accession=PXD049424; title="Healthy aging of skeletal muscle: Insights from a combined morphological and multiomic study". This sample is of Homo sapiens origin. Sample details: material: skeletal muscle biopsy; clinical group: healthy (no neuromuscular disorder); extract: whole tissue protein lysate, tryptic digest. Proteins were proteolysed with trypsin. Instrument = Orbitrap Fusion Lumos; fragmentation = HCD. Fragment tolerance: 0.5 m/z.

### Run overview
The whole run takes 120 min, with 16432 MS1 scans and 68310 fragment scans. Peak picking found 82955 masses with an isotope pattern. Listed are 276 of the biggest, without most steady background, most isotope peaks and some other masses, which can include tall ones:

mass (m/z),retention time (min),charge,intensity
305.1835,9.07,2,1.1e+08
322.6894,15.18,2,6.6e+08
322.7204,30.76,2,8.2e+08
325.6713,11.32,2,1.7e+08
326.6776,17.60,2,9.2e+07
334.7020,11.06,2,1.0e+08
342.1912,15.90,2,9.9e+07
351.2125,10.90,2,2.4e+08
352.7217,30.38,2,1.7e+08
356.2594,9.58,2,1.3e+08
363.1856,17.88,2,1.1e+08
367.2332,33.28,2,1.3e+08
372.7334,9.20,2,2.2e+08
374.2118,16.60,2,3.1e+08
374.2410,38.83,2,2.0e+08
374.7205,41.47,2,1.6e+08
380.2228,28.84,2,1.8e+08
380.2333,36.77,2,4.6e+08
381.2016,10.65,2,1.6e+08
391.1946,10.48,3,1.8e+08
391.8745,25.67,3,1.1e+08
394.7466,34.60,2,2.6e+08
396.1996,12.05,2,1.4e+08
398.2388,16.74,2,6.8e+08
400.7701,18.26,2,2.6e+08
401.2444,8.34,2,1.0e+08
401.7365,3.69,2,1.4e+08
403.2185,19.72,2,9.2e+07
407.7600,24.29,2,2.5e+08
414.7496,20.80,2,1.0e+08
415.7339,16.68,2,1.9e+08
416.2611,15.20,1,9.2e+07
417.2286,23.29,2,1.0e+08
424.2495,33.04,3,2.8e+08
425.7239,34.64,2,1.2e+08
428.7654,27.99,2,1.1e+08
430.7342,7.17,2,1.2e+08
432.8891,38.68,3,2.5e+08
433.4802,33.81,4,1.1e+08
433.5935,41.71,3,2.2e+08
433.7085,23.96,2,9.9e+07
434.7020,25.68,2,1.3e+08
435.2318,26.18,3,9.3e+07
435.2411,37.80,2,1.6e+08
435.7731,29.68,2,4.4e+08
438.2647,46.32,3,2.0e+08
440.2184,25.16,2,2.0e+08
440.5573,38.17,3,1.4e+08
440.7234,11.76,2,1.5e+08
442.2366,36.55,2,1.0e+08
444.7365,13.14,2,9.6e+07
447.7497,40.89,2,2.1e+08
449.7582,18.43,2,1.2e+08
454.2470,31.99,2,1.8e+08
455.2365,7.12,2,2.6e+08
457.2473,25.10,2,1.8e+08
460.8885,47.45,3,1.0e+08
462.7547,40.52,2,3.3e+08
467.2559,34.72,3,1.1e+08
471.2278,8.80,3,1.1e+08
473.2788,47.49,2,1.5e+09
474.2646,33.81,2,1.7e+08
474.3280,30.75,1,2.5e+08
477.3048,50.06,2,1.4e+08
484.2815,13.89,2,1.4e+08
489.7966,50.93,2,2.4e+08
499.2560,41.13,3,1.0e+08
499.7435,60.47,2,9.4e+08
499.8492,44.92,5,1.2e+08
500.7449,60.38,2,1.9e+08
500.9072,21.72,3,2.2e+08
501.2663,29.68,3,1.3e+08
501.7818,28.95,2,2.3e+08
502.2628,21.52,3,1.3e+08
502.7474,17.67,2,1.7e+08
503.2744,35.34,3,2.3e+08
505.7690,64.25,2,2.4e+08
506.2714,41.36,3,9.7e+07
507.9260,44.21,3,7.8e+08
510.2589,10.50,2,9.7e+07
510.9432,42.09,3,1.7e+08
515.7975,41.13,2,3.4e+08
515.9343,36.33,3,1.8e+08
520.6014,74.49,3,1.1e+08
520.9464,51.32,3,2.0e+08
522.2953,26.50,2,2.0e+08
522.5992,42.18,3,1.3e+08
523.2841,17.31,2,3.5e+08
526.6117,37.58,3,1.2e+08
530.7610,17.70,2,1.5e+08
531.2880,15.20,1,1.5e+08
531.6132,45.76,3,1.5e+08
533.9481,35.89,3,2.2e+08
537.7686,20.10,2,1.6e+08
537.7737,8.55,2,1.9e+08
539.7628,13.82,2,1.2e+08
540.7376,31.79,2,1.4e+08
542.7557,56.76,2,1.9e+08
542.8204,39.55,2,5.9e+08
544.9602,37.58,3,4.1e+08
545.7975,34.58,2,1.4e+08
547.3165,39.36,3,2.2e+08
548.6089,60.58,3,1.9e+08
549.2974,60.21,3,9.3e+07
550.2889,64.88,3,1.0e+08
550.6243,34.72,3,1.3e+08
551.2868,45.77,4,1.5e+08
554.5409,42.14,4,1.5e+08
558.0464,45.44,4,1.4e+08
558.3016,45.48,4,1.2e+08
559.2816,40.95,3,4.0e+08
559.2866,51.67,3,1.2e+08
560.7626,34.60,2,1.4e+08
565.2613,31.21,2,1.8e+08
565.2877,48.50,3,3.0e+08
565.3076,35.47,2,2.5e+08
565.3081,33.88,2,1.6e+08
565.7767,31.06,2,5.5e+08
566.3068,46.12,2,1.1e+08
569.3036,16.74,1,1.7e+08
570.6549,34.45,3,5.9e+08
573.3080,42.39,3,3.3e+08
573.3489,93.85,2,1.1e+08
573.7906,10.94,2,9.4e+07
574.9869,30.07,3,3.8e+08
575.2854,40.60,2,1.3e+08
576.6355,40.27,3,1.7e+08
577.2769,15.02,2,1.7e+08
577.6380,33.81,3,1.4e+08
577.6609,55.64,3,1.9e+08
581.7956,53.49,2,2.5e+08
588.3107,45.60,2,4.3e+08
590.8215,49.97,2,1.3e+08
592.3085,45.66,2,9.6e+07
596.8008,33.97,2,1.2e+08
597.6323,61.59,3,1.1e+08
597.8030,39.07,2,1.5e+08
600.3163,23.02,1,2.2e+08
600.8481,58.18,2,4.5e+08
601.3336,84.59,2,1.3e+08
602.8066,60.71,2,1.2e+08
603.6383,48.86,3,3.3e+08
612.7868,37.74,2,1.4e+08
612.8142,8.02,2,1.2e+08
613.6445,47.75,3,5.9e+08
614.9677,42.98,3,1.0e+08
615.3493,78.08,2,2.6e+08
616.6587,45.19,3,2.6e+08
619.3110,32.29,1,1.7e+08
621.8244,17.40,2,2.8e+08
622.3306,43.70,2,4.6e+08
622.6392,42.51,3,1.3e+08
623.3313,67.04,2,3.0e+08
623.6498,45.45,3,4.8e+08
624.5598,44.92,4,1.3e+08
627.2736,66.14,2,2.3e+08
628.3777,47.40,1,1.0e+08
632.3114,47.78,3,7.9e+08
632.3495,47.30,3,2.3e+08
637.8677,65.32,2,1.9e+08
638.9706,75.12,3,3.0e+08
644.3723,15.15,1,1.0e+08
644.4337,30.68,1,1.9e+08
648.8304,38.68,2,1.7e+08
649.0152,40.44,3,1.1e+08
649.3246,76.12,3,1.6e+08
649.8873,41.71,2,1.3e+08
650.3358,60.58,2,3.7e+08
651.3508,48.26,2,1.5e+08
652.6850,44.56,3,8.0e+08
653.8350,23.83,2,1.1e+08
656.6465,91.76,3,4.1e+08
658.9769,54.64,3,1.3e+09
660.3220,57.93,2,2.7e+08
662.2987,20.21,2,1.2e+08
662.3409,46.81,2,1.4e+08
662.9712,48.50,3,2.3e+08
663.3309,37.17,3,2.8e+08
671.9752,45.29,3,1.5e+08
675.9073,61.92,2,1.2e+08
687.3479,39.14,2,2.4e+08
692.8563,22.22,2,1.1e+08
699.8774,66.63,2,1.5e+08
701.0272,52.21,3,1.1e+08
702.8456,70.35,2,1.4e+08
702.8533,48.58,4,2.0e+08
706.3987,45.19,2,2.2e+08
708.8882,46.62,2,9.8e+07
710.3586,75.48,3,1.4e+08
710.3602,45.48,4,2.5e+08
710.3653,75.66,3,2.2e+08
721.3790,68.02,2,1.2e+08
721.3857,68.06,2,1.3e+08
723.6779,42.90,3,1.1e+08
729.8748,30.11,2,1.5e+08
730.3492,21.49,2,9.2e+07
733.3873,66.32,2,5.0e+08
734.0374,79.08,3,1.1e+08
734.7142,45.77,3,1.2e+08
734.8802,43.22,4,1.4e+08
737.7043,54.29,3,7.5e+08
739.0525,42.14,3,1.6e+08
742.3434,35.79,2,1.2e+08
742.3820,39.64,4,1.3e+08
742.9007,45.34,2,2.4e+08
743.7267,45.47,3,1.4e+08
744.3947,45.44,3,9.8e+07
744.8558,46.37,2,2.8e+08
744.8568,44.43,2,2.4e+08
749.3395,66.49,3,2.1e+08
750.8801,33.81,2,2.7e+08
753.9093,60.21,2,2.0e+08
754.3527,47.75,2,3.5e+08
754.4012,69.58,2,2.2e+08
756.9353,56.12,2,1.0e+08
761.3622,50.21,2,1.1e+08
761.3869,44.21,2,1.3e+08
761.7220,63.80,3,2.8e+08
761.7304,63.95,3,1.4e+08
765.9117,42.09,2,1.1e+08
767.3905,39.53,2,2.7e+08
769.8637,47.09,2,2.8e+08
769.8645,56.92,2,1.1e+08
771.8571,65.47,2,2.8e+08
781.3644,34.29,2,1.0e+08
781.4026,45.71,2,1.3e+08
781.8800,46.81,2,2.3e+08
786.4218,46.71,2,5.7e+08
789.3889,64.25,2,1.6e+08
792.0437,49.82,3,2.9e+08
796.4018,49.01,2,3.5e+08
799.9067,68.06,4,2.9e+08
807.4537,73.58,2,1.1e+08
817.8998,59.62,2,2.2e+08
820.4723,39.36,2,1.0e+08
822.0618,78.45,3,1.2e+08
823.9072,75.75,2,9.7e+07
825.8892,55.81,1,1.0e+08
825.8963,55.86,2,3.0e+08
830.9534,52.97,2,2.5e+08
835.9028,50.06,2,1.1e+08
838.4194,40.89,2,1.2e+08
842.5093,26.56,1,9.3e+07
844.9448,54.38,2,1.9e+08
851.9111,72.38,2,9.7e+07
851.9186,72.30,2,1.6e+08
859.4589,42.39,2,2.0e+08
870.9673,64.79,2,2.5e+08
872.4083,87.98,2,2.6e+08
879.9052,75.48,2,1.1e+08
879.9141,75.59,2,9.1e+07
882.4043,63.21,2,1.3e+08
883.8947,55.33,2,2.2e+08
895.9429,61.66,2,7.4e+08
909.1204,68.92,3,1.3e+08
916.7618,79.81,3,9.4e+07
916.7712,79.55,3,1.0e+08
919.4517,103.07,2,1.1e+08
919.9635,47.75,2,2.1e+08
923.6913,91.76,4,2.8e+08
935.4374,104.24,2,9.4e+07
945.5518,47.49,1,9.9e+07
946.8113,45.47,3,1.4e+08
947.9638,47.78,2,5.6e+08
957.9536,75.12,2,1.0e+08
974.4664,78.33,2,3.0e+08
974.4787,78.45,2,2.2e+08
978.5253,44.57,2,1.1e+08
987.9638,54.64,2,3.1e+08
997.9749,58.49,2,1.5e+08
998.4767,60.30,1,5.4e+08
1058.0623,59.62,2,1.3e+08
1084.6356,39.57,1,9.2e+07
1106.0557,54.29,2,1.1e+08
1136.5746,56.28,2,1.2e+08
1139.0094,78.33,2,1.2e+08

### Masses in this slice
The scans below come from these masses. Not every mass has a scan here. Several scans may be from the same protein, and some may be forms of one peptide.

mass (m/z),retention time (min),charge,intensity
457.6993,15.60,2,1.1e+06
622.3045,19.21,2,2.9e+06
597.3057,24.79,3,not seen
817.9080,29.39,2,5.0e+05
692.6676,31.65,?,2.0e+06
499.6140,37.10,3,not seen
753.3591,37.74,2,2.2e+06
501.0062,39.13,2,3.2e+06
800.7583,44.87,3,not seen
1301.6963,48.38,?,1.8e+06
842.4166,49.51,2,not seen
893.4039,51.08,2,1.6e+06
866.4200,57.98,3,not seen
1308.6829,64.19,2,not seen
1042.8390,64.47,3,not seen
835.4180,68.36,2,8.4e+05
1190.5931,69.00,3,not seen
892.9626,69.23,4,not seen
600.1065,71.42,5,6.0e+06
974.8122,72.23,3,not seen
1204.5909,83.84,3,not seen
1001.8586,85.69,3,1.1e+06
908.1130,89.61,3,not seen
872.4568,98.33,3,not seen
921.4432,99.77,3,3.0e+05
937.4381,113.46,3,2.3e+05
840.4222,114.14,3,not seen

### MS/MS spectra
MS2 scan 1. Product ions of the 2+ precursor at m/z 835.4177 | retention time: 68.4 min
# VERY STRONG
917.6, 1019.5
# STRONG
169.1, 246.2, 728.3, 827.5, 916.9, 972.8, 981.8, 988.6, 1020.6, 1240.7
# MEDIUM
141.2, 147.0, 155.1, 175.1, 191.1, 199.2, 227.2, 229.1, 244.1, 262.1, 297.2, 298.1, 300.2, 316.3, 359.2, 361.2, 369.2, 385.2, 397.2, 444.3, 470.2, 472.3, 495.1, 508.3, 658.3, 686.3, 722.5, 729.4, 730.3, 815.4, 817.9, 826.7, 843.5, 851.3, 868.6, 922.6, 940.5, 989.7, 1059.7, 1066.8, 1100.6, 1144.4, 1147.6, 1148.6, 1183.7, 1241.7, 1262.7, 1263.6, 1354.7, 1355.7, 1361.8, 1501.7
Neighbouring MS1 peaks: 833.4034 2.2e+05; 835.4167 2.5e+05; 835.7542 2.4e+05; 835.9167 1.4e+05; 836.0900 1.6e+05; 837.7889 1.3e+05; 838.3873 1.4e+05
First choice: PAFNGGGEIVGYFVDK
How sure: 0.99
Source protein: Titin (TTN, Q8WZ42)
Assignments: 147.0 [y_1+ +K], 262.1 [y_2+ +D], 361.2 [y_3+ +V], 508.3 [y_4+ +F], 728.3 [y_6+ +GY], 827.5 [y_7+ +V], 940.5 [y_8+ +I], 1183.7 [y_11+ +GGE], 1240.7 [y_12+ +G], 1354.7 [y_13+ +N], 1501.7 [y_14+ +F], 169.1 [b_2+ +PA], 316.3 [b_3+ +F], 843.5 [b_9+], 244.1 [y_2-H2O+], 922.6 [y_8-H2O+], 470.2 [b_5-NH3+], 141.2 [a_2+], 826.7 [precursor-H2O++], 729.4 [y_6+ M+1], 1241.7 [y_12+ M+1], 1355.7 [y_13+ M+1]

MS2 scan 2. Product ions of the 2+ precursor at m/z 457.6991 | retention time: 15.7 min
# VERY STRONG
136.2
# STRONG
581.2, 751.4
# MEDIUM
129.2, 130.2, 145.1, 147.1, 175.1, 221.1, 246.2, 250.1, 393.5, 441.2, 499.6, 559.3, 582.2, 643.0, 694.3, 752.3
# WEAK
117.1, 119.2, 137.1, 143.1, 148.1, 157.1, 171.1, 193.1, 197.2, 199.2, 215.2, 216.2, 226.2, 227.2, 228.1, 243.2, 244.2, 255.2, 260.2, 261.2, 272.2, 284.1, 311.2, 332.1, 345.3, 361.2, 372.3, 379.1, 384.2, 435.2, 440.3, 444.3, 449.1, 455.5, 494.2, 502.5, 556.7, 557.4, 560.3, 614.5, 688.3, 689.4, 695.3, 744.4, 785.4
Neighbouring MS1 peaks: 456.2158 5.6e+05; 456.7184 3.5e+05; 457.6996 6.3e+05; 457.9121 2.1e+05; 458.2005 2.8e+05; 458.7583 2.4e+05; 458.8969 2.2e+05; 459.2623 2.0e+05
First choice: YGISDECK
How sure: 0.90
Source protein: Titin (TTN, Q8WZ42)
Assignments: 147.1 [y_1+ +K], 250.1 [y_2+ +C], 379.1 [y_3+ +E], 494.2 [y_4+ +D], 581.2 [y_5+ +S], 694.3 [y_6+ +I], 751.4 [y_7+ +G], 221.1 [b_2+ +YG], 129.2 [y_1-H2O+], 361.2 [y_3-H2O+], 193.1 [a_2+], 582.2 [y_5+ M+1], 695.3 [y_6+ M+1], 752.3 [y_7+ M+1]

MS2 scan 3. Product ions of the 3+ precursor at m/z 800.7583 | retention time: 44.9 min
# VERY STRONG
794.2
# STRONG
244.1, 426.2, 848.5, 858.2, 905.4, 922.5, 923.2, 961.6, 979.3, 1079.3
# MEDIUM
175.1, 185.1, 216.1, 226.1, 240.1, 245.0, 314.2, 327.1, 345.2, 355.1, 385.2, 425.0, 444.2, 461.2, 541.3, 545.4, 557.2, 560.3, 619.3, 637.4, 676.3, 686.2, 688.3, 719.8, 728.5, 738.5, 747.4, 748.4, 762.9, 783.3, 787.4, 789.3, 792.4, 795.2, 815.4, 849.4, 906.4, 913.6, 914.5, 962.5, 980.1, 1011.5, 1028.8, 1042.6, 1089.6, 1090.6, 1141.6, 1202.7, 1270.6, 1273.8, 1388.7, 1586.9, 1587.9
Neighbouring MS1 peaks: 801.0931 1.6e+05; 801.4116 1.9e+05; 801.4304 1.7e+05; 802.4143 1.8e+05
First choice: NETVIEKPTDALQITKEEVSR
How sure: 0.99
Source protein: Titin (TTN, Q8WZ42)
Assignments: 175.1 [y_1+ +R], 619.3 [y_5+], 747.4 [y_6+ +K], 848.5 [y_7+ +T], 425.0 [y_7++], 961.6 [y_8+ +I], 1089.6 [y_9+ +Q], 545.4 [y_9++], 1202.7 [y_10+ +L], 1273.8 [y_11+ +A], 637.4 [y_11++], 1388.7 [y_12+ +D], 1586.9 [y_14+ +PT], 794.2 [y_14++], 858.2 [y_15++ +K], 922.5 [y_16++ +E], 979.3 [y_17++ +I], 1028.8 [y_18++ +V], 1079.3 [y_19++ +T], 762.9 [y_20+++ +E], 244.1 [b_2+ +NE], 345.2 [b_3+ +T], 444.2 [b_4+ +V], 557.2 [b_5+ +I], 913.6 [y_16-H2O++], 226.1 [b_2-H2O+], 327.1 [b_3-H2O+], 426.2 [b_4-H2O+], 1011.5 [b_18-H2O++], 216.1 [a_2+], 849.4 [y_7+ M+1], 962.5 [y_8+ M+1], 1587.9 [y_14+ M+1]

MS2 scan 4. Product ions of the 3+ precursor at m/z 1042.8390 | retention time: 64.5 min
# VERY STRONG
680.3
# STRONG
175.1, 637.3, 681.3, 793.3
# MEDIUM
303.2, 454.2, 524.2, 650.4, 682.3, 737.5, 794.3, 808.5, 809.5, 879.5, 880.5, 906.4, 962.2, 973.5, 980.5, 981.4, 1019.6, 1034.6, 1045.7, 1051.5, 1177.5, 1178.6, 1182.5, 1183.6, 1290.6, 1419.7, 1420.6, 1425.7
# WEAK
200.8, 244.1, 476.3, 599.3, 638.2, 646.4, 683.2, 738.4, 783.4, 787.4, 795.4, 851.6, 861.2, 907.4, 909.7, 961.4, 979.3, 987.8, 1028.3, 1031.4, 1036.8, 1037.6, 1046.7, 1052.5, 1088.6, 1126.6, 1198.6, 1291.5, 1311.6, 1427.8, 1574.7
First choice: DGVHDIPEDAQLETAENSSVIIIPEC[+47.9847]KR
How sure: 0.40
Source protein: Titin (TTN, Q8WZ42), if the peptide is right
Assignments: 175.1 [y_1+ +R], 303.2 [y_2+ +K], 454.2 [y_3+ +C[+47.9847]], 680.3 [y_5+ +PE], 793.3 [y_6+ +I], 906.4 [y_7+ +I], 1019.6 [y_8+ +I], 524.2 [b_5+], 637.3 [b_6+ +I], 1177.5 [b_11+], 1290.6 [b_12+ +L], 861.2 [b_16++], 1031.4 [b_10-H2O+], 1574.7 [b_15-NH3+], 787.4 [b_15-H2O++], 1045.7 [b_20-H2O++], 244.1 [a_3+], 961.4 [b_18++ or b_9-NH3+], 1036.8 [precursor-H2O+++], 638.2 [b_6+ M+1], 681.3 [y_5+ M+1], 794.3 [y_6+ M+1], 1291.5 [b_12+ M+1]

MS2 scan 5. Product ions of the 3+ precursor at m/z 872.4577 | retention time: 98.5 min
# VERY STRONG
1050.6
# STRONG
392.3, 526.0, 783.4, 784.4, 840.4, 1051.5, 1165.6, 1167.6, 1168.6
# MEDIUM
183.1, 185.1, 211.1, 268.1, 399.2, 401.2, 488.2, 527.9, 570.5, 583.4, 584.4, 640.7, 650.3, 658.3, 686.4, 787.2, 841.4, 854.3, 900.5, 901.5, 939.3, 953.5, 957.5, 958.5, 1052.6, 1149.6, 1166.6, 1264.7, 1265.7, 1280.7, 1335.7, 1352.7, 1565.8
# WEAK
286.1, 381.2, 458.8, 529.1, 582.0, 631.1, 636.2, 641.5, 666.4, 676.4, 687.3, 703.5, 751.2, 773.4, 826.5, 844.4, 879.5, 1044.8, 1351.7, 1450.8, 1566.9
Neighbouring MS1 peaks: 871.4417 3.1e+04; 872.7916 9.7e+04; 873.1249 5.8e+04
First choice: FGCGPPVEIGPILAVDPLGPPTSPER
How sure: 0.90
Source protein: Titin (TTN, Q8WZ42)
Assignments: 401.2 [y_3+ +PER], 488.2 [y_4+ +S], 686.4 [y_6+ +PT], 783.4 [y_7+ +P], 392.3 [y_7++], 840.4 [y_8+ +G], 953.5 [y_9+ +L], 1050.6 [y_10+ +P], 526.0 [y_10++], 1165.6 [y_11+ +D], 583.4 [y_11++], 1264.7 [y_12+ +V], 1335.7 [y_13+ +A], 183.1 [b_4++], 658.3 [b_7+ +PPV], 900.5 [b_9+ +EI], 957.5 [b_10+ +G], 527.9 [b_11++ +P], 1167.6 [b_12+ +I], 584.4 [b_12++], 1280.7 [b_13+ +L], 640.7 [b_13++], 1351.7 [b_14+ +A], 676.4 [b_14++], 1450.8 [b_15+ +V], 1565.8 [b_16+ +D], 286.1 [y_2-H2O+], 1149.6 [b_12-H2O+], 879.5 [b_18-H2O++], 687.3 [y_6+ M+1], 784.4 [y_7+ M+1], 841.4 [y_8+ M+1], 901.5 [b_9+ M+1], 958.5 [b_10+ M+1], 1051.5 [y_10+ M+1], 1166.6 [y_11+ M+1], 1168.6 [b_12+ M+1], 1265.7 [y_12+ M+1], 1566.9 [b_16+ M+1]

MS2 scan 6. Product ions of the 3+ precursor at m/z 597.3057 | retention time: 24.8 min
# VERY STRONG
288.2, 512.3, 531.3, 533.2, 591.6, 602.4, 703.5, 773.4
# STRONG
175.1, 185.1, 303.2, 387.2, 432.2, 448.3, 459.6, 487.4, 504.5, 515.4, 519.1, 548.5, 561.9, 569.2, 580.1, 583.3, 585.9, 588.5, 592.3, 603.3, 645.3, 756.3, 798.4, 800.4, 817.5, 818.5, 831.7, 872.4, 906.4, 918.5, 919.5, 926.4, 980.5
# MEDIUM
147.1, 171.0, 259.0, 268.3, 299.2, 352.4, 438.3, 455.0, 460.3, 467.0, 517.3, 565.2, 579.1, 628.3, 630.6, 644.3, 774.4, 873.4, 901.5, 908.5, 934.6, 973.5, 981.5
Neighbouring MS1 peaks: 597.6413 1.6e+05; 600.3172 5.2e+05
First choice: KAEWEEVTNTAVEKR
How sure: 0.99
Source protein: Titin (TTN, Q8WZ42)
Assignments: 175.1 [y_1+ +R], 303.2 [y_2+ +K], 432.2 [y_3+ +E], 531.3 [y_4+ +V], 602.4 [y_5+ +A], 703.5 [y_6+ +T], 352.4 [y_6++], 817.5 [y_7+ +N], 918.5 [y_8+ +T], 831.7 [y_14++], 644.3 [b_5+], 773.4 [b_6+ +E], 387.2 [b_6++], 872.4 [b_7+ +V], 973.5 [b_8+ +T], 487.4 [b_8++], 630.6 [b_11++ +NTA], 901.5 [y_8-NH3+], 591.6 [precursor-H2O+++], 603.3 [y_5+ M+1], 774.4 [b_6+ M+1], 873.4 [b_7+ M+1], 919.5 [y_8+ M+1]

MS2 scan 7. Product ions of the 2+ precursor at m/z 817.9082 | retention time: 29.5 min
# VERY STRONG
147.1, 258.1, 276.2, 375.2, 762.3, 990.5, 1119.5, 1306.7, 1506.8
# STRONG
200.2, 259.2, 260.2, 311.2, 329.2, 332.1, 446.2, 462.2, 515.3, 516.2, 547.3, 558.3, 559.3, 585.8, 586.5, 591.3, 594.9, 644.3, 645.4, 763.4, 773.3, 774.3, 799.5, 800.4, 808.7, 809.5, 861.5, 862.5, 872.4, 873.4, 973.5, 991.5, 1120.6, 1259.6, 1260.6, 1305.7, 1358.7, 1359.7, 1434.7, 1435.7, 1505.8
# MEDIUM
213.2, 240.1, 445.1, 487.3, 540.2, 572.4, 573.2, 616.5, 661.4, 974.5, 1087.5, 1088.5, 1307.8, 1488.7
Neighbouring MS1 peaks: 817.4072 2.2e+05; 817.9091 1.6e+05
First choice: KAEWEEVTNTAVEK at M+1
How sure: 0.99
Source protein: Titin (TTN, Q8WZ42)
Assignments: 147.1 [y_1+ +K], 276.2 [y_2+ +E], 375.2 [y_3+ +V], 446.2 [y_4+ +A], 547.3 [y_5+ +T], 661.4 [y_6+ +N], 762.3 [y_7+ +T], 861.5 [y_8+ +V], 990.5 [y_9+ +E], 1119.5 [y_10+ +E], 1305.7 [y_11+ +W], 1434.7 [y_12+ +E], 1505.8 [y_13+ +A], 200.2 [b_2+ +KA], 329.2 [b_3+ +E], 515.3 [b_4+ +W], 644.3 [b_5+ +E], 773.3 [b_6+ +E], 872.4 [b_7+ +V], 973.5 [b_8+ +T], 1087.5 [b_9+ +N], 594.9 [b_10++ +T], 1259.6 [b_11+ +A], 1358.7 [b_12+ +V], 1488.7 [y_13-NH3+], 311.2 [b_3-H2O+], 487.3 [a_4+], 808.7 [precursor-H2O++], 862.5 [y_8+ M+1], 873.4 [b_7+ M+1], 974.5 [b_8+ M+1], 991.5 [y_9+ M+1], 1120.6 [y_10+ M+1], 1260.6 [b_11+ M+1], 1359.7 [b_12+ M+1]

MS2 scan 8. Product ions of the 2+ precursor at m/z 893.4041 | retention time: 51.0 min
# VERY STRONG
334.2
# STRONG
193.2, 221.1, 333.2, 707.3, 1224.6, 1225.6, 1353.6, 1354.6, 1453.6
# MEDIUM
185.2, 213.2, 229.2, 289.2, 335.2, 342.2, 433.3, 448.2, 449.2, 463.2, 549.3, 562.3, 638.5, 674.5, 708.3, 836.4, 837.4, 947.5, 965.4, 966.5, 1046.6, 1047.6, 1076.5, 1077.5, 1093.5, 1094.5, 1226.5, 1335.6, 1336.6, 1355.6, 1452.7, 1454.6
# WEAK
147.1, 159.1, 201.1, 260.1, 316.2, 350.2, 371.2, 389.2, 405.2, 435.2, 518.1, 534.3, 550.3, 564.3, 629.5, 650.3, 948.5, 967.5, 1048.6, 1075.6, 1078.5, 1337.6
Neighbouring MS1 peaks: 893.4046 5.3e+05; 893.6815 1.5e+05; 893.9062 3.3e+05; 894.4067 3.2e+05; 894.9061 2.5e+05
First choice: GYIVEMQEEGTTDWK
How sure: 0.99
Source protein: Titin (TTN, Q8WZ42)
Assignments: 147.1 [y_1+ +K], 333.2 [y_2+ +W], 448.2 [y_3+ +D], 549.3 [y_4+ +T], 650.3 [y_5+ +T], 707.3 [y_6+ +G], 836.4 [y_7+ +E], 965.4 [y_8+ +E], 1093.5 [y_9+ +Q], 1224.6 [y_10+ +M], 1353.6 [y_11+ +E], 1452.7 [y_12+ +V], 221.1 [b_2+ +GY], 334.2 [b_3+ +I], 433.3 [b_4+ +V], 562.3 [b_5+ +E], 1453.6 [b_13+], 947.5 [y_8-H2O+], 1075.6 [y_9-H2O+], 1076.5 [y_9-NH3+], 1335.6 [y_11-H2O+], 1336.6 [y_11-NH3+], 193.2 [a_2+], 405.2 [a_4+], 534.3 [a_5+], 316.2 [b_3-H2O+ or y_2-NH3+], 159.1 [imm. W], 550.3 [y_4+ M+1], 708.3 [y_6+ M+1], 837.4 [y_7+ M+1], 1077.5 [y_9-NH3+ M+1], 1094.5 [y_9+ M+1], 1337.6 [y_11-NH3+ M+1], 1454.6 [b_13+ M+1]

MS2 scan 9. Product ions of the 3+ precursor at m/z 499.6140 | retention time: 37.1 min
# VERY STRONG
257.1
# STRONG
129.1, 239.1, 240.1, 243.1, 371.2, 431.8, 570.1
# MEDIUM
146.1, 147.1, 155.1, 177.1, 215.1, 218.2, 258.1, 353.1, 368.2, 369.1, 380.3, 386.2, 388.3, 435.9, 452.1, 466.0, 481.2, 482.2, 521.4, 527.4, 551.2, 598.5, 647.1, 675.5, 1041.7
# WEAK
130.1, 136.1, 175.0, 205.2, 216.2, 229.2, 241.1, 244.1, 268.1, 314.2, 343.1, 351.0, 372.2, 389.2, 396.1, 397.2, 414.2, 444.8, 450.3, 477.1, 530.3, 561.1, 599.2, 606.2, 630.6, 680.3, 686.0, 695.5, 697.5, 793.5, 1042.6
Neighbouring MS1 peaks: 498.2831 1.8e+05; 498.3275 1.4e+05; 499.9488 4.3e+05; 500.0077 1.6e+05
First choice: FGPGPPCVSKPLVAK
How sure: 0.90
Source protein: Titin (TTN, Q8WZ42)
Assignments: 218.2 [y_2+ +AK], 527.4 [y_5+ +PLV], 1041.7 [y_10+], 521.4 [y_10++], 570.1 [y_11++ +P], 598.5 [y_12++ +G], 647.1 [y_13++ +P], 431.8 [y_13+++], 675.5 [y_14++ +G], 205.2 [b_2+ +FG], 129.1 [y_1-H2O+], 177.1 [a_2+], 1042.6 [y_10+ M+1]

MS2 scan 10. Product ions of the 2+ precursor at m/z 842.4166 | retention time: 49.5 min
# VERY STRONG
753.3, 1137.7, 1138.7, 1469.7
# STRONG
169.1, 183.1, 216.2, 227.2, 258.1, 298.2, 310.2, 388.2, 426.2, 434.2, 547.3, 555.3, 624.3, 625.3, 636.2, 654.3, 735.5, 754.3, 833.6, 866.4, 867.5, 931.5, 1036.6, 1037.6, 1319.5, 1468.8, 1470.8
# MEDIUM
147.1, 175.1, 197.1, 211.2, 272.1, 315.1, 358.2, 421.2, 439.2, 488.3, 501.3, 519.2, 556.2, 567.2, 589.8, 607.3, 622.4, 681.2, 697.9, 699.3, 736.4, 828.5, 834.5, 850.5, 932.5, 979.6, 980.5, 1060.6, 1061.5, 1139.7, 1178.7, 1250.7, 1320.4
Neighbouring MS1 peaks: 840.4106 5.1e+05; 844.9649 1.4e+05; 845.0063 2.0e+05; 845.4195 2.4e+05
First choice: SKCDITGLLEGQEYK
How sure: 0.90
Source protein: Titin (TTN, Q8WZ42)
Assignments: 147.1 [y_1+ +K], 310.2 [y_2+ +Y], 439.2 [y_3+ +E], 567.2 [y_4+ +Q], 624.3 [y_5+ +G], 753.3 [y_6+ +E], 866.4 [y_7+ +L], 979.6 [y_8+ +L], 1036.6 [y_9+ +G], 1137.7 [y_10+ +T], 1250.7 [y_11+ +I], 1468.8 [y_13+ +CD], 216.2 [b_2+ +SK], 434.2 [b_4+ +CD], 547.3 [b_5+ +I], 931.5 [b_9+], 1060.6 [b_10+ +E], 421.2 [y_3-H2O+], 607.3 [y_5-NH3+], 519.2 [a_5+ or y_9++], 833.6 [precursor-H2O++], 754.3 [y_6+ M+1], 932.5 [b_9+ M+1], 1138.7 [y_10+ M+1]

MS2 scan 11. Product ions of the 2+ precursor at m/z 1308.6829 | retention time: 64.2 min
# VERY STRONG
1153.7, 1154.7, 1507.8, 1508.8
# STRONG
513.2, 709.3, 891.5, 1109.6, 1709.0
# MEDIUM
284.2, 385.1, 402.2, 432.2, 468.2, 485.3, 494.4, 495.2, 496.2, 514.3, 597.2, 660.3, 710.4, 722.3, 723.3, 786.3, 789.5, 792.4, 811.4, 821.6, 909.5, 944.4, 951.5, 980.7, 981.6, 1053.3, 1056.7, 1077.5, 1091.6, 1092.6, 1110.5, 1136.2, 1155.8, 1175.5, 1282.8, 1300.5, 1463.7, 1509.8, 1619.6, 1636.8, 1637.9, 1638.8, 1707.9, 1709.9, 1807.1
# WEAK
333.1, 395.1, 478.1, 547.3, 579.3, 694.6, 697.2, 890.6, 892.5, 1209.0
First choice: PGETQPVTVAEPQEPPAVELDVSVK
How sure: 0.90
Source protein: Titin (TTN, Q8WZ42)
Assignments: 432.2 [y_4+], 547.3 [y_5+ +D], 660.3 [y_6+ +L], 789.5 [y_7+ +E], 1056.7 [y_10+ +PAV], 1153.7 [y_11+ +P], 1282.8 [y_12+ +E], 1507.8 [y_14+ +PQ], 1636.8 [y_15+ +E], 1707.9 [y_16+ +A], 1807.1 [y_17+ +V], 284.2 [b_3+ +PGE], 385.1 [b_4+ +T], 513.2 [b_5+ +Q], 709.3 [b_7+ +PV], 909.5 [b_9+ +TV], 980.7 [b_10+ +A], 1109.6 [b_11+ +E], 1463.7 [b_14+ +PQE], 495.2 [b_5-H2O+], 792.4 [b_8-H2O+], 891.5 [b_9-H2O+], 1091.6 [b_11-H2O+], 485.3 [a_5+], 514.3 [b_5+ M+1], 710.4 [b_7+ M+1], 1110.5 [b_11+ M+1], 1154.7 [y_11+ M+1], 1508.8 [y_14+ M+1], 1709.0 [y_16+ M+1]

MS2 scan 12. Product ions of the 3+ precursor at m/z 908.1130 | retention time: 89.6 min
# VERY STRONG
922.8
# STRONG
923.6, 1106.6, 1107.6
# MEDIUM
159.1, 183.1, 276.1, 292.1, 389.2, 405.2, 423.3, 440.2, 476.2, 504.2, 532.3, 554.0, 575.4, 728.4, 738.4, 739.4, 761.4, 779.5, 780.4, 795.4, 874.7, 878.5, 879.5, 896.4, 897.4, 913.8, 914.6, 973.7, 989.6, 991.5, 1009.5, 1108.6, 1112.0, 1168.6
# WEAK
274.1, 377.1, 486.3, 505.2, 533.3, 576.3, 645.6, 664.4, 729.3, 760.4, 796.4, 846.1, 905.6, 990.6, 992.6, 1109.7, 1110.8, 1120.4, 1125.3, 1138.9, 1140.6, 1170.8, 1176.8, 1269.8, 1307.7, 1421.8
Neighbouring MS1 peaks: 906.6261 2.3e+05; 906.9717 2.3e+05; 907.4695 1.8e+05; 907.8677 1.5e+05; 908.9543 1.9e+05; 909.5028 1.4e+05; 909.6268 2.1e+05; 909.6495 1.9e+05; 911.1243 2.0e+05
First choice: GSM(+15.99)LVSWTPPLDNGGSPITGYWLEK at M+1
How sure: 0.55
Alternative assignments: GSM(+15.99)LVSWTPPLDN(+0.98)GGSPITGYWLEK, 0.25
Source protein: Titin (TTN, Q8WZ42), if the peptide is right
Assignments (best match): 276.1 [y_2+ +EK], 389.2 [y_3+ +L], 575.4 [y_4+ +W], 738.4 [y_5+ +Y], 795.4 [y_6+ +G], 896.4 [y_7+ +T], 1009.5 [y_8+ +I], 1106.6 [y_9+ +P], 554.0 [y_9++], 1307.7 [y_12+ +GGS], 1421.8 [y_13+ +N], 922.8 [y_17++], 292.1 [b_3+ +GSM(+15.99)], 405.2 [b_4+ +L], 504.2 [b_5+ +V], 878.5 [b_8+ +SWT], 991.5 [y_8-H2O+], 645.6 [y_12-H2O++], 274.1 [b_3-H2O+], 486.3 [b_5-H2O+], 377.1 [a_4+], 476.2 [a_5+], 913.8 [b_18++ or y_17-H2O++], 159.1 [imm. W], 796.4 [y_6+ M+1], 1107.6 [y_9+ M+1]

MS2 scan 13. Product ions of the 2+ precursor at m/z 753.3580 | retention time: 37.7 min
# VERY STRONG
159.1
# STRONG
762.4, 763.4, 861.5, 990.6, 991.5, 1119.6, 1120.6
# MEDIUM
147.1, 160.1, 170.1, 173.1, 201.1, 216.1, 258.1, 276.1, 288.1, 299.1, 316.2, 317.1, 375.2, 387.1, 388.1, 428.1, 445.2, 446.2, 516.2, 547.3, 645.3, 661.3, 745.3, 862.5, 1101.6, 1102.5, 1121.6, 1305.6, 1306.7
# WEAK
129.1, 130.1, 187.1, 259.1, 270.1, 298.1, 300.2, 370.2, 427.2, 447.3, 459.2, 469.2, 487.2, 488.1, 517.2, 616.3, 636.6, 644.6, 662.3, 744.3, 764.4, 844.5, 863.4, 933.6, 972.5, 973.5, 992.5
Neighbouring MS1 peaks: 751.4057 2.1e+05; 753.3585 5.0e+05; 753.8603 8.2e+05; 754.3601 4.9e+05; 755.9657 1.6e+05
First choice: AEWEEVTNTAVEK
How sure: 0.99
Source protein: Titin (TTN, Q8WZ42)
Assignments: 147.1 [y_1+ +K], 276.1 [y_2+ +E], 375.2 [y_3+ +V], 446.2 [y_4+ +A], 547.3 [y_5+ +T], 661.3 [y_6+ +N], 762.4 [y_7+ +T], 861.5 [y_8+ +V], 990.6 [y_9+ +E], 1119.6 [y_10+ +E], 1305.6 [y_11+ +W], 201.1 [b_2+ +AE], 387.1 [b_3+ +W], 516.2 [b_4+ +E], 645.3 [b_5+ +E], 129.1 [y_1-H2O+], 130.1 [y_1-NH3+], 258.1 [y_2-H2O+], 844.5 [y_8-NH3+], 972.5 [y_9-H2O+], 973.5 [y_9-NH3+], 1101.6 [y_10-H2O+], 370.2 [b_3-NH3+], 173.1 [a_2+], 488.1 [a_4+], 159.1 [imm. W], 447.3 [y_4+ M+1], 517.2 [b_4+ M+1], 662.3 [y_6+ M+1], 763.4 [y_7+ M+1], 862.5 [y_8+ M+1]

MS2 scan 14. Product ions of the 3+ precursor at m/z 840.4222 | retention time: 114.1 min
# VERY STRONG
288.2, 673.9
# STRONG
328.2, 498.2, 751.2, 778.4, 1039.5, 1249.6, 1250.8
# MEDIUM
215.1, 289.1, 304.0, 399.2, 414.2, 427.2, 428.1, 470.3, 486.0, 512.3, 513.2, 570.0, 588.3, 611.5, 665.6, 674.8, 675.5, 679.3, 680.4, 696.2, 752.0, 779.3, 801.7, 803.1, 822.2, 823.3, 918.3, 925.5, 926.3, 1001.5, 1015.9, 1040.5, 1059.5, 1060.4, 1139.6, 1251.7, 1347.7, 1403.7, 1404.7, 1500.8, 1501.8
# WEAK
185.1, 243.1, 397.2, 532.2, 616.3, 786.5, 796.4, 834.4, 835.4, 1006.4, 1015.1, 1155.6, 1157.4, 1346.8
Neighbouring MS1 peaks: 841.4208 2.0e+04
First choice: APC[+31.9898]TVSVLDTPGPPINFVFEDIR
How sure: 0.40
Source protein: Titin (TTN, Q8WZ42), if the peptide is right
Assignments: 288.2 [y_2+ +IR], 532.2 [y_4+ +ED], 679.3 [y_5+ +F], 778.4 [y_6+ +V], 925.5 [y_7+ +F], 1039.5 [y_8+ +N], 1249.6 [y_10+ +PI], 1346.8 [y_11+ +P], 673.9 [y_11++], 1403.7 [y_12+ +G], 1500.8 [y_13+ +P], 751.2 [y_13++], 801.7 [y_14++ +T], 304.0 [b_3+ +APC[+31.9898]], 918.3 [b_9+], 1001.5 [b_10-H2O+], 1155.6 [b_12-H2O+], 675.5 [b_14-H2O++], 834.4 [precursor-H2O+++], 680.4 [y_5+ M+1], 779.3 [y_6+ M+1], 1040.5 [y_8+ M+1], 1250.8 [y_10+ M+1], 1404.7 [y_12+ M+1], 1501.8 [y_13+ M+1]

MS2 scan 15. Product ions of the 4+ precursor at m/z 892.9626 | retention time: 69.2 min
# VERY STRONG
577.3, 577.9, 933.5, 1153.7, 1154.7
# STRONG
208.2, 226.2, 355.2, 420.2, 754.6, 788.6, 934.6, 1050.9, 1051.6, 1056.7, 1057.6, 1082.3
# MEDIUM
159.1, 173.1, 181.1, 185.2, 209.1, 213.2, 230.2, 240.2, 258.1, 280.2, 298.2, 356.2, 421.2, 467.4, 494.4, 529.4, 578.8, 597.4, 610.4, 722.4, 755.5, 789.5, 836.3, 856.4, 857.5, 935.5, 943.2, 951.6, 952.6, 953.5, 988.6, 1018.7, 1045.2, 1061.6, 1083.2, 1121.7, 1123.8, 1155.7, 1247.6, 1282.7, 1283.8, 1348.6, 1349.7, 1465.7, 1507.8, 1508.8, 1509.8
Relative to scan 11, the neutral mass is about 952.47 Da heavier. Shared peaks include that scan's y_10+, y_11+, y_12+ and y_14+. Moved by the same mass: scan 11's b_5+ to 1465.7 (b_16+ here).
First choice: VSAVNAAGEGPPGETQPVTVAEPQEPPAVELDVSVK
How sure: 0.90
Source protein: Titin (TTN, Q8WZ42)
Assignments: 1056.7 [y_10+], 1153.7 [y_11+ +P], 577.3 [y_11++], 1282.7 [y_12+ +E], 1507.8 [y_14+ +PQ], 754.6 [y_14++], 258.1 [b_3+ +VSA], 856.4 [b_10+], 1465.7 [b_16+], 240.2 [b_3-H2O+], 159.1 [a_2+], 230.2 [a_3+], 1057.6 [y_10+ M+1], 1154.7 [y_11+ M+1], 1508.8 [y_14+ M+1]

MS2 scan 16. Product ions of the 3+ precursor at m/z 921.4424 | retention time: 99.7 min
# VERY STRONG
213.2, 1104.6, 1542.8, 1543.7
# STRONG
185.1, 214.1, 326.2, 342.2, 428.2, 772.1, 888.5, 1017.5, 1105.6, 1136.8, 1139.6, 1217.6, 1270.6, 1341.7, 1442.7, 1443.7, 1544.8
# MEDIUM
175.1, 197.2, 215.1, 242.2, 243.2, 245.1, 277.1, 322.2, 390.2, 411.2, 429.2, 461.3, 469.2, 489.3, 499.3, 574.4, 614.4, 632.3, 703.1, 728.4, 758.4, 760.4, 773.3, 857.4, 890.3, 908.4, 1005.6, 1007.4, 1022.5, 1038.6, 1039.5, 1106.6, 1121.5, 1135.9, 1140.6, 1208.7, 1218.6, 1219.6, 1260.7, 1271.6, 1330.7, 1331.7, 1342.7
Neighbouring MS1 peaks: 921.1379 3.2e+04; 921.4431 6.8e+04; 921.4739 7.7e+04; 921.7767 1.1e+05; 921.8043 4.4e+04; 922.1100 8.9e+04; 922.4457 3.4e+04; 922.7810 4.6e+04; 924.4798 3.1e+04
First choice: VNPDCGSTTFVVPDLLSEQQYFFR
How sure: 0.90
Source protein: Titin (TTN, Q8WZ42)
Assignments: 175.1 [y_1+ +R], 322.2 [y_2+ +F], 469.2 [y_3+ +F], 632.3 [y_4+ +Y], 760.4 [y_5+ +Q], 888.5 [y_6+ +Q], 1017.5 [y_7+ +E], 1104.6 [y_8+ +S], 1217.6 [y_9+ +L], 1330.7 [y_10+ +L], 1542.8 [y_12+ +PD], 772.1 [y_12++], 1022.5 [b_10+], 1121.5 [b_11+ +V], 773.3 [b_15++], 614.4 [y_4-H2O+], 197.2 [b_2-NH3+], 857.4 [b_9-H2O+], 1105.6 [y_8+ M+1], 1218.6 [y_9+ M+1], 1331.7 [y_10+ M+1], 1543.7 [y_12+ M+1]

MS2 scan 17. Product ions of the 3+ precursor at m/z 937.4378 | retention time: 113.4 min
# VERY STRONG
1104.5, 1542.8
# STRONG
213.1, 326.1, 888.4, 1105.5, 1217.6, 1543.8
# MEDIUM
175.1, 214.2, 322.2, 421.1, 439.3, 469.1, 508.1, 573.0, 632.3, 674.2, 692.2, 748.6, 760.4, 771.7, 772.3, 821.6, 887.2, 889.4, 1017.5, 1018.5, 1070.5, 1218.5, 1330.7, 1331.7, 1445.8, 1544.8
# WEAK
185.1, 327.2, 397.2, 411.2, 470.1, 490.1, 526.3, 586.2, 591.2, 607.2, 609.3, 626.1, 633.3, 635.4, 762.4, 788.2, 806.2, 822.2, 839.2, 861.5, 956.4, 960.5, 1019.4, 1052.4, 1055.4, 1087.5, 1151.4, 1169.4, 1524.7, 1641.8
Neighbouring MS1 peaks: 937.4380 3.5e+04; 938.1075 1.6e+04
First choice: VNPDC[+47.9847]GSTTFVVPDLLSEQQYFFR
How sure: 0.30
Source protein: Titin (TTN, Q8WZ42), if the peptide is right
Assignments: 175.1 [y_1+ +R], 322.2 [y_2+ +F], 632.3 [y_4+ +YF], 760.4 [y_5+ +Q], 888.4 [y_6+ +Q], 1017.5 [y_7+ +E], 1104.5 [y_8+ +S], 1217.6 [y_9+ +L], 609.3 [y_9++], 1330.7 [y_10+ +L], 1445.8 [y_11+ +D], 1542.8 [y_12+ +P], 771.7 [y_12++], 1641.8 [y_13+ +V], 821.6 [y_13++], 822.2 [b_8+], 1070.5 [b_10+ +TF], 1169.4 [b_11+ +V], 1087.5 [y_8-NH3+], 1524.7 [y_12-H2O+], 1052.4 [b_10-H2O+], 1151.4 [b_11-H2O+], 626.1 [b_12-H2O++], 788.2 [b_15-H2O++], 633.3 [y_4+ M+1], 889.4 [y_6+ M+1], 1018.5 [y_7+ M+1], 1105.5 [y_8+ M+1], 1218.5 [y_9+ M+1], 1331.7 [y_10+ M+1], 1543.8 [y_12+ M+1]

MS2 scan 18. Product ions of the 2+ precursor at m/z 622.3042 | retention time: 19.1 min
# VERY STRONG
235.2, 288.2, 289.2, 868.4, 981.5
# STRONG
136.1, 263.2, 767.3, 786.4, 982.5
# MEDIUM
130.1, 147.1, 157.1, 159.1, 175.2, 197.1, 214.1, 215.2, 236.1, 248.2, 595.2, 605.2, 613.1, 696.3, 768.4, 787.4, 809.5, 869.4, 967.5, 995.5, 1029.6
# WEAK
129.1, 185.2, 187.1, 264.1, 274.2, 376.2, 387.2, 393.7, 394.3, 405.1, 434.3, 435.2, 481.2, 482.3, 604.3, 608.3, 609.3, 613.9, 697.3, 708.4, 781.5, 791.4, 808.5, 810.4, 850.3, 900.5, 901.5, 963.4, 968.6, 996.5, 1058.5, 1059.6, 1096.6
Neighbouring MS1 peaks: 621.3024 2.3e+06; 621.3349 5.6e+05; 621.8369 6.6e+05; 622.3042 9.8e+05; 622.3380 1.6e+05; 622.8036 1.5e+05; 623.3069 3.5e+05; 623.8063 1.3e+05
First choice: YVITATNSCGSK
How sure: 0.90
Source protein: Titin (TTN, Q8WZ42)
Assignments: 147.1 [y_1+ +K], 394.3 [y_4+ +CGS], 481.2 [y_5+ +S], 595.2 [y_6+ +N], 696.3 [y_7+ +T], 767.3 [y_8+ +A], 868.4 [y_9+ +T], 981.5 [y_10+ +I], 263.2 [b_2+ +YV], 376.2 [b_3+ +I], 129.1 [y_1-H2O+], 130.1 [y_1-NH3+], 274.2 [y_3-NH3+], 289.2 [y_6-H2O++], 963.4 [y_10-H2O+], 235.2 [a_2+], 697.3 [y_7+ M+1], 768.4 [y_8+ M+1], 869.4 [y_9+ M+1], 982.5 [y_10+ M+1]

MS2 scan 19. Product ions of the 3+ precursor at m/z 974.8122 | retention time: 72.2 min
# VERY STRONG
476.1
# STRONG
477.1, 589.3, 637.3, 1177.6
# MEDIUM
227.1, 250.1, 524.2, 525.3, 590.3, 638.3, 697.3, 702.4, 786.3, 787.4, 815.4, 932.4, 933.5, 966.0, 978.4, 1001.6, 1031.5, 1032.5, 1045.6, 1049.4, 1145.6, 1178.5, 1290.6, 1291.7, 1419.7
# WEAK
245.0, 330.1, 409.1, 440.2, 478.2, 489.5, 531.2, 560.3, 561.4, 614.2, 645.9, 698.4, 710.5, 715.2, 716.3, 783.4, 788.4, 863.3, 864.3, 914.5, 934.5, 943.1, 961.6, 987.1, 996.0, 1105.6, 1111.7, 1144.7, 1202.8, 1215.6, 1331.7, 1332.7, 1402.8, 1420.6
First choice: DGVHDIPEDAQLETAENSSVIIIPECK
How sure: 0.90
Source protein: Titin (TTN, Q8WZ42)
Assignments: 250.1 [y_2+ +CK], 476.1 [y_4+ +PE], 589.3 [y_5+ +I], 702.4 [y_6+ +I], 815.4 [y_7+ +I], 914.5 [y_8+ +V], 1001.6 [y_9+ +S], 1202.8 [y_11+ +NS], 1331.7 [y_12+ +E], 1402.8 [y_13+ +A], 409.1 [b_4+], 524.2 [b_5+ +D], 637.3 [b_6+ +I], 863.3 [b_8+ +PE], 978.4 [b_9+ +D], 1049.4 [b_10+ +A], 525.3 [b_10++], 1177.6 [b_11+ +Q], 1290.6 [b_12+ +L], 645.9 [b_12++], 1419.7 [b_13+ +E], 710.5 [b_13++], 961.6 [b_18++], 1031.5 [b_10-H2O+], 787.4 [b_15-H2O++], 996.0 [b_19-H2O++], 1045.6 [b_20-H2O++], 477.1 [y_4+ M+1], 590.3 [y_5+ M+1], 638.3 [b_6+ M+1], 1032.5 [b_10-H2O+ M+1], 1178.5 [b_11+ M+1], 1291.7 [b_12+ M+1], 1420.6 [b_13+ M+1]

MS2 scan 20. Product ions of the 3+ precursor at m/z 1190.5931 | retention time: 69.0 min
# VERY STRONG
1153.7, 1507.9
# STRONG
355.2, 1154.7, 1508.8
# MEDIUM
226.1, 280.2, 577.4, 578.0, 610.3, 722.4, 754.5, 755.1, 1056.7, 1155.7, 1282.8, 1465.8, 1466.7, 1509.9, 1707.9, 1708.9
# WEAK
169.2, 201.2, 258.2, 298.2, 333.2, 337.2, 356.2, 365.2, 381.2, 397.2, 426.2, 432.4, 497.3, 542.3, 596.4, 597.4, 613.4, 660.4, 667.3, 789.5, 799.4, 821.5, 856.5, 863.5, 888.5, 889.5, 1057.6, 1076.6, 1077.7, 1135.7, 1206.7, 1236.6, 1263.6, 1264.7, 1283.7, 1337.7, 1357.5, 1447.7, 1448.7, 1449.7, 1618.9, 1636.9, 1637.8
First choice: VSAVNAAGEGPPGETQPVTVAEPQEPPAVELDVSVK at M+1
How sure: 0.40
Alternative assignments: VSAVNAAGEGPPGETQ(+0.98)PVTVAEPQEPPAVELDVSVK, 0.35; VSAVNAAGEGPPGETQPVTVAEPQ(+0.98)EPPAVELDVSVK, 0.10
Source protein: Titin (TTN, Q8WZ42)
Assignments (best match): 333.2 [y_3+ +SVK], 432.4 [y_4+ +V], 660.4 [y_6+ +LD], 789.5 [y_7+ +E], 888.5 [y_8+ +V], 1056.7 [y_10+ +PA], 1153.7 [y_11+ +P], 577.4 [y_11++], 1282.8 [y_12+ +E], 1507.9 [y_14+ +PQ], 754.5 [y_14++], 1636.9 [y_15+ +E], 1707.9 [y_16+ +A], 1357.5 [y_26++], 258.2 [b_3+ +VSA], 542.3 [b_6+ +VNA], 613.4 [b_7+ +A], 799.4 [b_9+ +GE], 856.5 [b_10+ +G], 1236.6 [b_14+], 1337.7 [b_15+ +T], 1465.8 [b_16+ +Q], 169.2 [b_2-H2O+], 596.4 [b_7-NH3+], 1447.7 [b_16-H2O+], 1448.7 [b_16-NH3+], 1057.6 [y_10+ M+1], 1154.7 [y_11+ M+1], 1283.7 [y_12+ M+1], 1449.7 [b_16-NH3+ M+1], 1466.7 [b_16+ M+1], 1508.8 [y_14+ M+1], 1637.8 [y_15+ M+1], 1708.9 [y_16+ M+1]

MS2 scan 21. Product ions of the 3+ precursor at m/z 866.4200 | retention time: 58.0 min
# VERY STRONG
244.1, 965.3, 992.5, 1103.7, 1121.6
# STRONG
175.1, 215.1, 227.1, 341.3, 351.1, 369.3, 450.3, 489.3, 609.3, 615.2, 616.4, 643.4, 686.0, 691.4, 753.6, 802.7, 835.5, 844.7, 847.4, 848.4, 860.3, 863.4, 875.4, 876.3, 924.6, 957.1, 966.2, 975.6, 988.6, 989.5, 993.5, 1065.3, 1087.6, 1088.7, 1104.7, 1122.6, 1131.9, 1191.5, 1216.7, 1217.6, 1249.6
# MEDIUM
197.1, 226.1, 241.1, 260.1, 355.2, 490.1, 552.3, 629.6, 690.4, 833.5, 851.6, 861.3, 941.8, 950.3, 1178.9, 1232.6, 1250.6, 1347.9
First choice: DGGSPIKGYIVEMQEEGTTDWKR at M+1
How sure: 0.90
Source protein: Titin (TTN, Q8WZ42)
Assignments: 175.1 [y_1+ +R], 489.3 [y_3+ +WK], 863.4 [y_7+], 992.5 [y_8+ +E], 1121.6 [y_9+ +E], 1249.6 [y_10+ +Q], 875.4 [b_9+], 988.6 [b_10+ +I], 1087.6 [b_11+ +V], 1216.7 [b_12+ +E], 609.3 [b_12++], 1347.9 [b_13+ +M], 1232.6 [y_10-NH3+], 860.3 [precursor-H2O+++], 989.5 [b_10+ M+1], 993.5 [y_8+ M+1], 1250.6 [y_10+ M+1]

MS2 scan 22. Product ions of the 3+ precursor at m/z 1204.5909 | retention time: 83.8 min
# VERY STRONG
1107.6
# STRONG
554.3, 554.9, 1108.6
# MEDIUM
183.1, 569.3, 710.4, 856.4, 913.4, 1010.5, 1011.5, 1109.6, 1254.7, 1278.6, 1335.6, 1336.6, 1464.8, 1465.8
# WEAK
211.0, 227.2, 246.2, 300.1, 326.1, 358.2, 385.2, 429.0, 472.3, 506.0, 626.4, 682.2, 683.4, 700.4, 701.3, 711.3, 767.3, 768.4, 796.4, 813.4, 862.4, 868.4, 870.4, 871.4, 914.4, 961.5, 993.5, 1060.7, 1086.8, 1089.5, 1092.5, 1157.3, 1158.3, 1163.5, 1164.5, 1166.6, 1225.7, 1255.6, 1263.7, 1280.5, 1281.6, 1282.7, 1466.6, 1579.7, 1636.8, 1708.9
First choice: AMAINAAGIGPPSEPSDPEVAGDPIFPPGPPSCPEVK
How sure: 0.90
Source protein: Titin (TTN, Q8WZ42)
Assignments: 246.2 [y_2+ +VK], 472.3 [y_4+ +PE], 856.4 [y_8+], 429.0 [y_8++], 913.4 [y_9+ +G], 1010.5 [y_10+ +P], 506.0 [y_10++], 1107.6 [y_11+ +P], 1254.7 [y_12+ +F], 1464.8 [y_14+ +PI], 1636.8 [y_16+ +GD], 1166.6 [y_23++], 700.4 [b_8+], 813.4 [b_9+ +I], 870.4 [b_10+ +G], 1280.5 [b_14+], 358.2 [y_3-NH3+], 993.5 [y_10-NH3+], 1089.5 [y_11-H2O+], 682.2 [b_8-H2O+], 683.4 [b_8-NH3+], 796.4 [b_9-NH3+], 554.3 [b_6-H2O+ or y_11++], 914.4 [y_9+ M+1], 1011.5 [y_10+ M+1], 1108.6 [y_11+ M+1], 1255.6 [y_12+ M+1], 1465.8 [y_14+ M+1]

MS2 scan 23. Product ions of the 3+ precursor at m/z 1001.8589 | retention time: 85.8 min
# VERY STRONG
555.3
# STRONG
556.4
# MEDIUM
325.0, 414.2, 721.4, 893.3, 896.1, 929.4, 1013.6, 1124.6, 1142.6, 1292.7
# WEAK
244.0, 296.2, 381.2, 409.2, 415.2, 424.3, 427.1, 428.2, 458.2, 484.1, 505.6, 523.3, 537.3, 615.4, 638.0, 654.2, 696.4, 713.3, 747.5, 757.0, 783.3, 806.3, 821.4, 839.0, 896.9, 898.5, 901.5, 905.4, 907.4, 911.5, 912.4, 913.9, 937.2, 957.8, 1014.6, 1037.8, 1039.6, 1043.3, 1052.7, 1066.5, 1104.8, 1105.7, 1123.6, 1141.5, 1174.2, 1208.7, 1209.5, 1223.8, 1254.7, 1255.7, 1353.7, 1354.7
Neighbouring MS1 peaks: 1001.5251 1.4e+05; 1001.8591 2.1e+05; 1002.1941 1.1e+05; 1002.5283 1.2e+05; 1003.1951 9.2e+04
First choice: AVNEIGESEPSLPLNVVIQDDEVPPTIK at M+1
How sure: 0.90
Source protein: Titin (TTN, Q8WZ42)
Assignments: 458.2 [y_4+], 555.3 [y_5+ +P], 898.5 [y_8+ +DEV], 1013.6 [y_9+ +D], 1141.5 [y_10+ +Q], 1254.7 [y_11+ +I], 1353.7 [y_12+ +V], 1037.8 [y_19++], 414.2 [b_4+], 713.3 [b_7+ +IGE], 929.4 [b_9+ +SE], 537.3 [y_5-H2O+], 1123.6 [y_10-H2O+], 1124.6 [y_10-NH3+], 911.5 [b_9-H2O+], 912.4 [b_9-NH3+], 556.4 [y_5+ M+1], 1014.6 [y_9+ M+1], 1255.7 [y_11+ M+1]

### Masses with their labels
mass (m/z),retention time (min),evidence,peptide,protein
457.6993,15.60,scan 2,YGISDECK,TTN
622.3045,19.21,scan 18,YVITATNSCGSK,TTN
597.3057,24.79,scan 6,KAEWEEVTNTAVEKR,TTN
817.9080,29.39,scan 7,KAEWEEVTNTAVEK at M+1,TTN
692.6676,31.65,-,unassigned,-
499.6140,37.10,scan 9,FGPGPPCVSKPLVAK,TTN
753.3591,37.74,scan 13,AEWEEVTNTAVEK,TTN
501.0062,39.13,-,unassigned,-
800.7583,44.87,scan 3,NETVIEKPTDALQITKEEVSR,TTN
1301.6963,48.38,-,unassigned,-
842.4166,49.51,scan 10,SKCDITGLLEGQEYK,TTN
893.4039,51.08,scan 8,GYIVEMQEEGTTDWK,TTN
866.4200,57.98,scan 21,DGGSPIKGYIVEMQEEGTTDWKR at M+1,TTN
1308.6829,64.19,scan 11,PGETQPVTVAEPQEPPAVELDVSVK,TTN
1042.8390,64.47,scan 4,DGVHDIPEDAQLETAENSSVIIIPEC[+47.9847]KR (only a guess),"TTN, if the peptide is right"
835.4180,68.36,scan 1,PAFNGGGEIVGYFVDK,TTN
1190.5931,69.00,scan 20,VSAVNAAGEGPPGETQPVTVAEPQEPPAVELDVSVK at M+1 (modification uncertain),TTN
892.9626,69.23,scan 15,VSAVNAAGEGPPGETQPVTVAEPQEPPAVELDVSVK,TTN
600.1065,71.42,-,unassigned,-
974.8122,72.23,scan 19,DGVHDIPEDAQLETAENSSVIIIPECK,TTN
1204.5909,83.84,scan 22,AMAINAAGIGPPSEPSDPEVAGDPIFPPGPPSCPEVK,TTN
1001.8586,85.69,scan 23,AVNEIGESEPSLPLNVVIQDDEVPPTIK at M+1,TTN
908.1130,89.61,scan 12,GSM(+15.99)LVSWTPPLDNGGSPITGYWLEK at M+1 (uncertain),"TTN, if the peptide is right"
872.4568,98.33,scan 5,FGCGPPVEIGPILAVDPLGPPTSPER,TTN
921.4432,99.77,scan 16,VNPDCGSTTFVVPDLLSEQQYFFR,TTN
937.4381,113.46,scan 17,VNPDC[+47.9847]GSTTFVVPDLLSEQQYFFR (only a guess),"TTN, if the peptide is right"
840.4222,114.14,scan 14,APC[+31.9898]TVSVLDTPGPPINFVFEDIR (only a guess),"TTN, if the peptide is right"

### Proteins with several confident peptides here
- Scans 1, 2, 3, 5, 6, 7, 8, 9, 10, 11, 13, 15, 16, 18, 19, 20, 21, 22 and 23: 18 peptides of Titin (TTN, Q8WZ42). These scans cover residues 15810-15824, 15952-15967, 16003-16038, 16101-16112, 16179-16193, 16202-16227, 16298-16325, 16362-16382, 16470-16484, 16506-16513, 16605-16641, 16658-16680, 16783-16809 and 16888-16911 of its 34350 residues. Scans 4, 12, 14 and 17 may belong here too.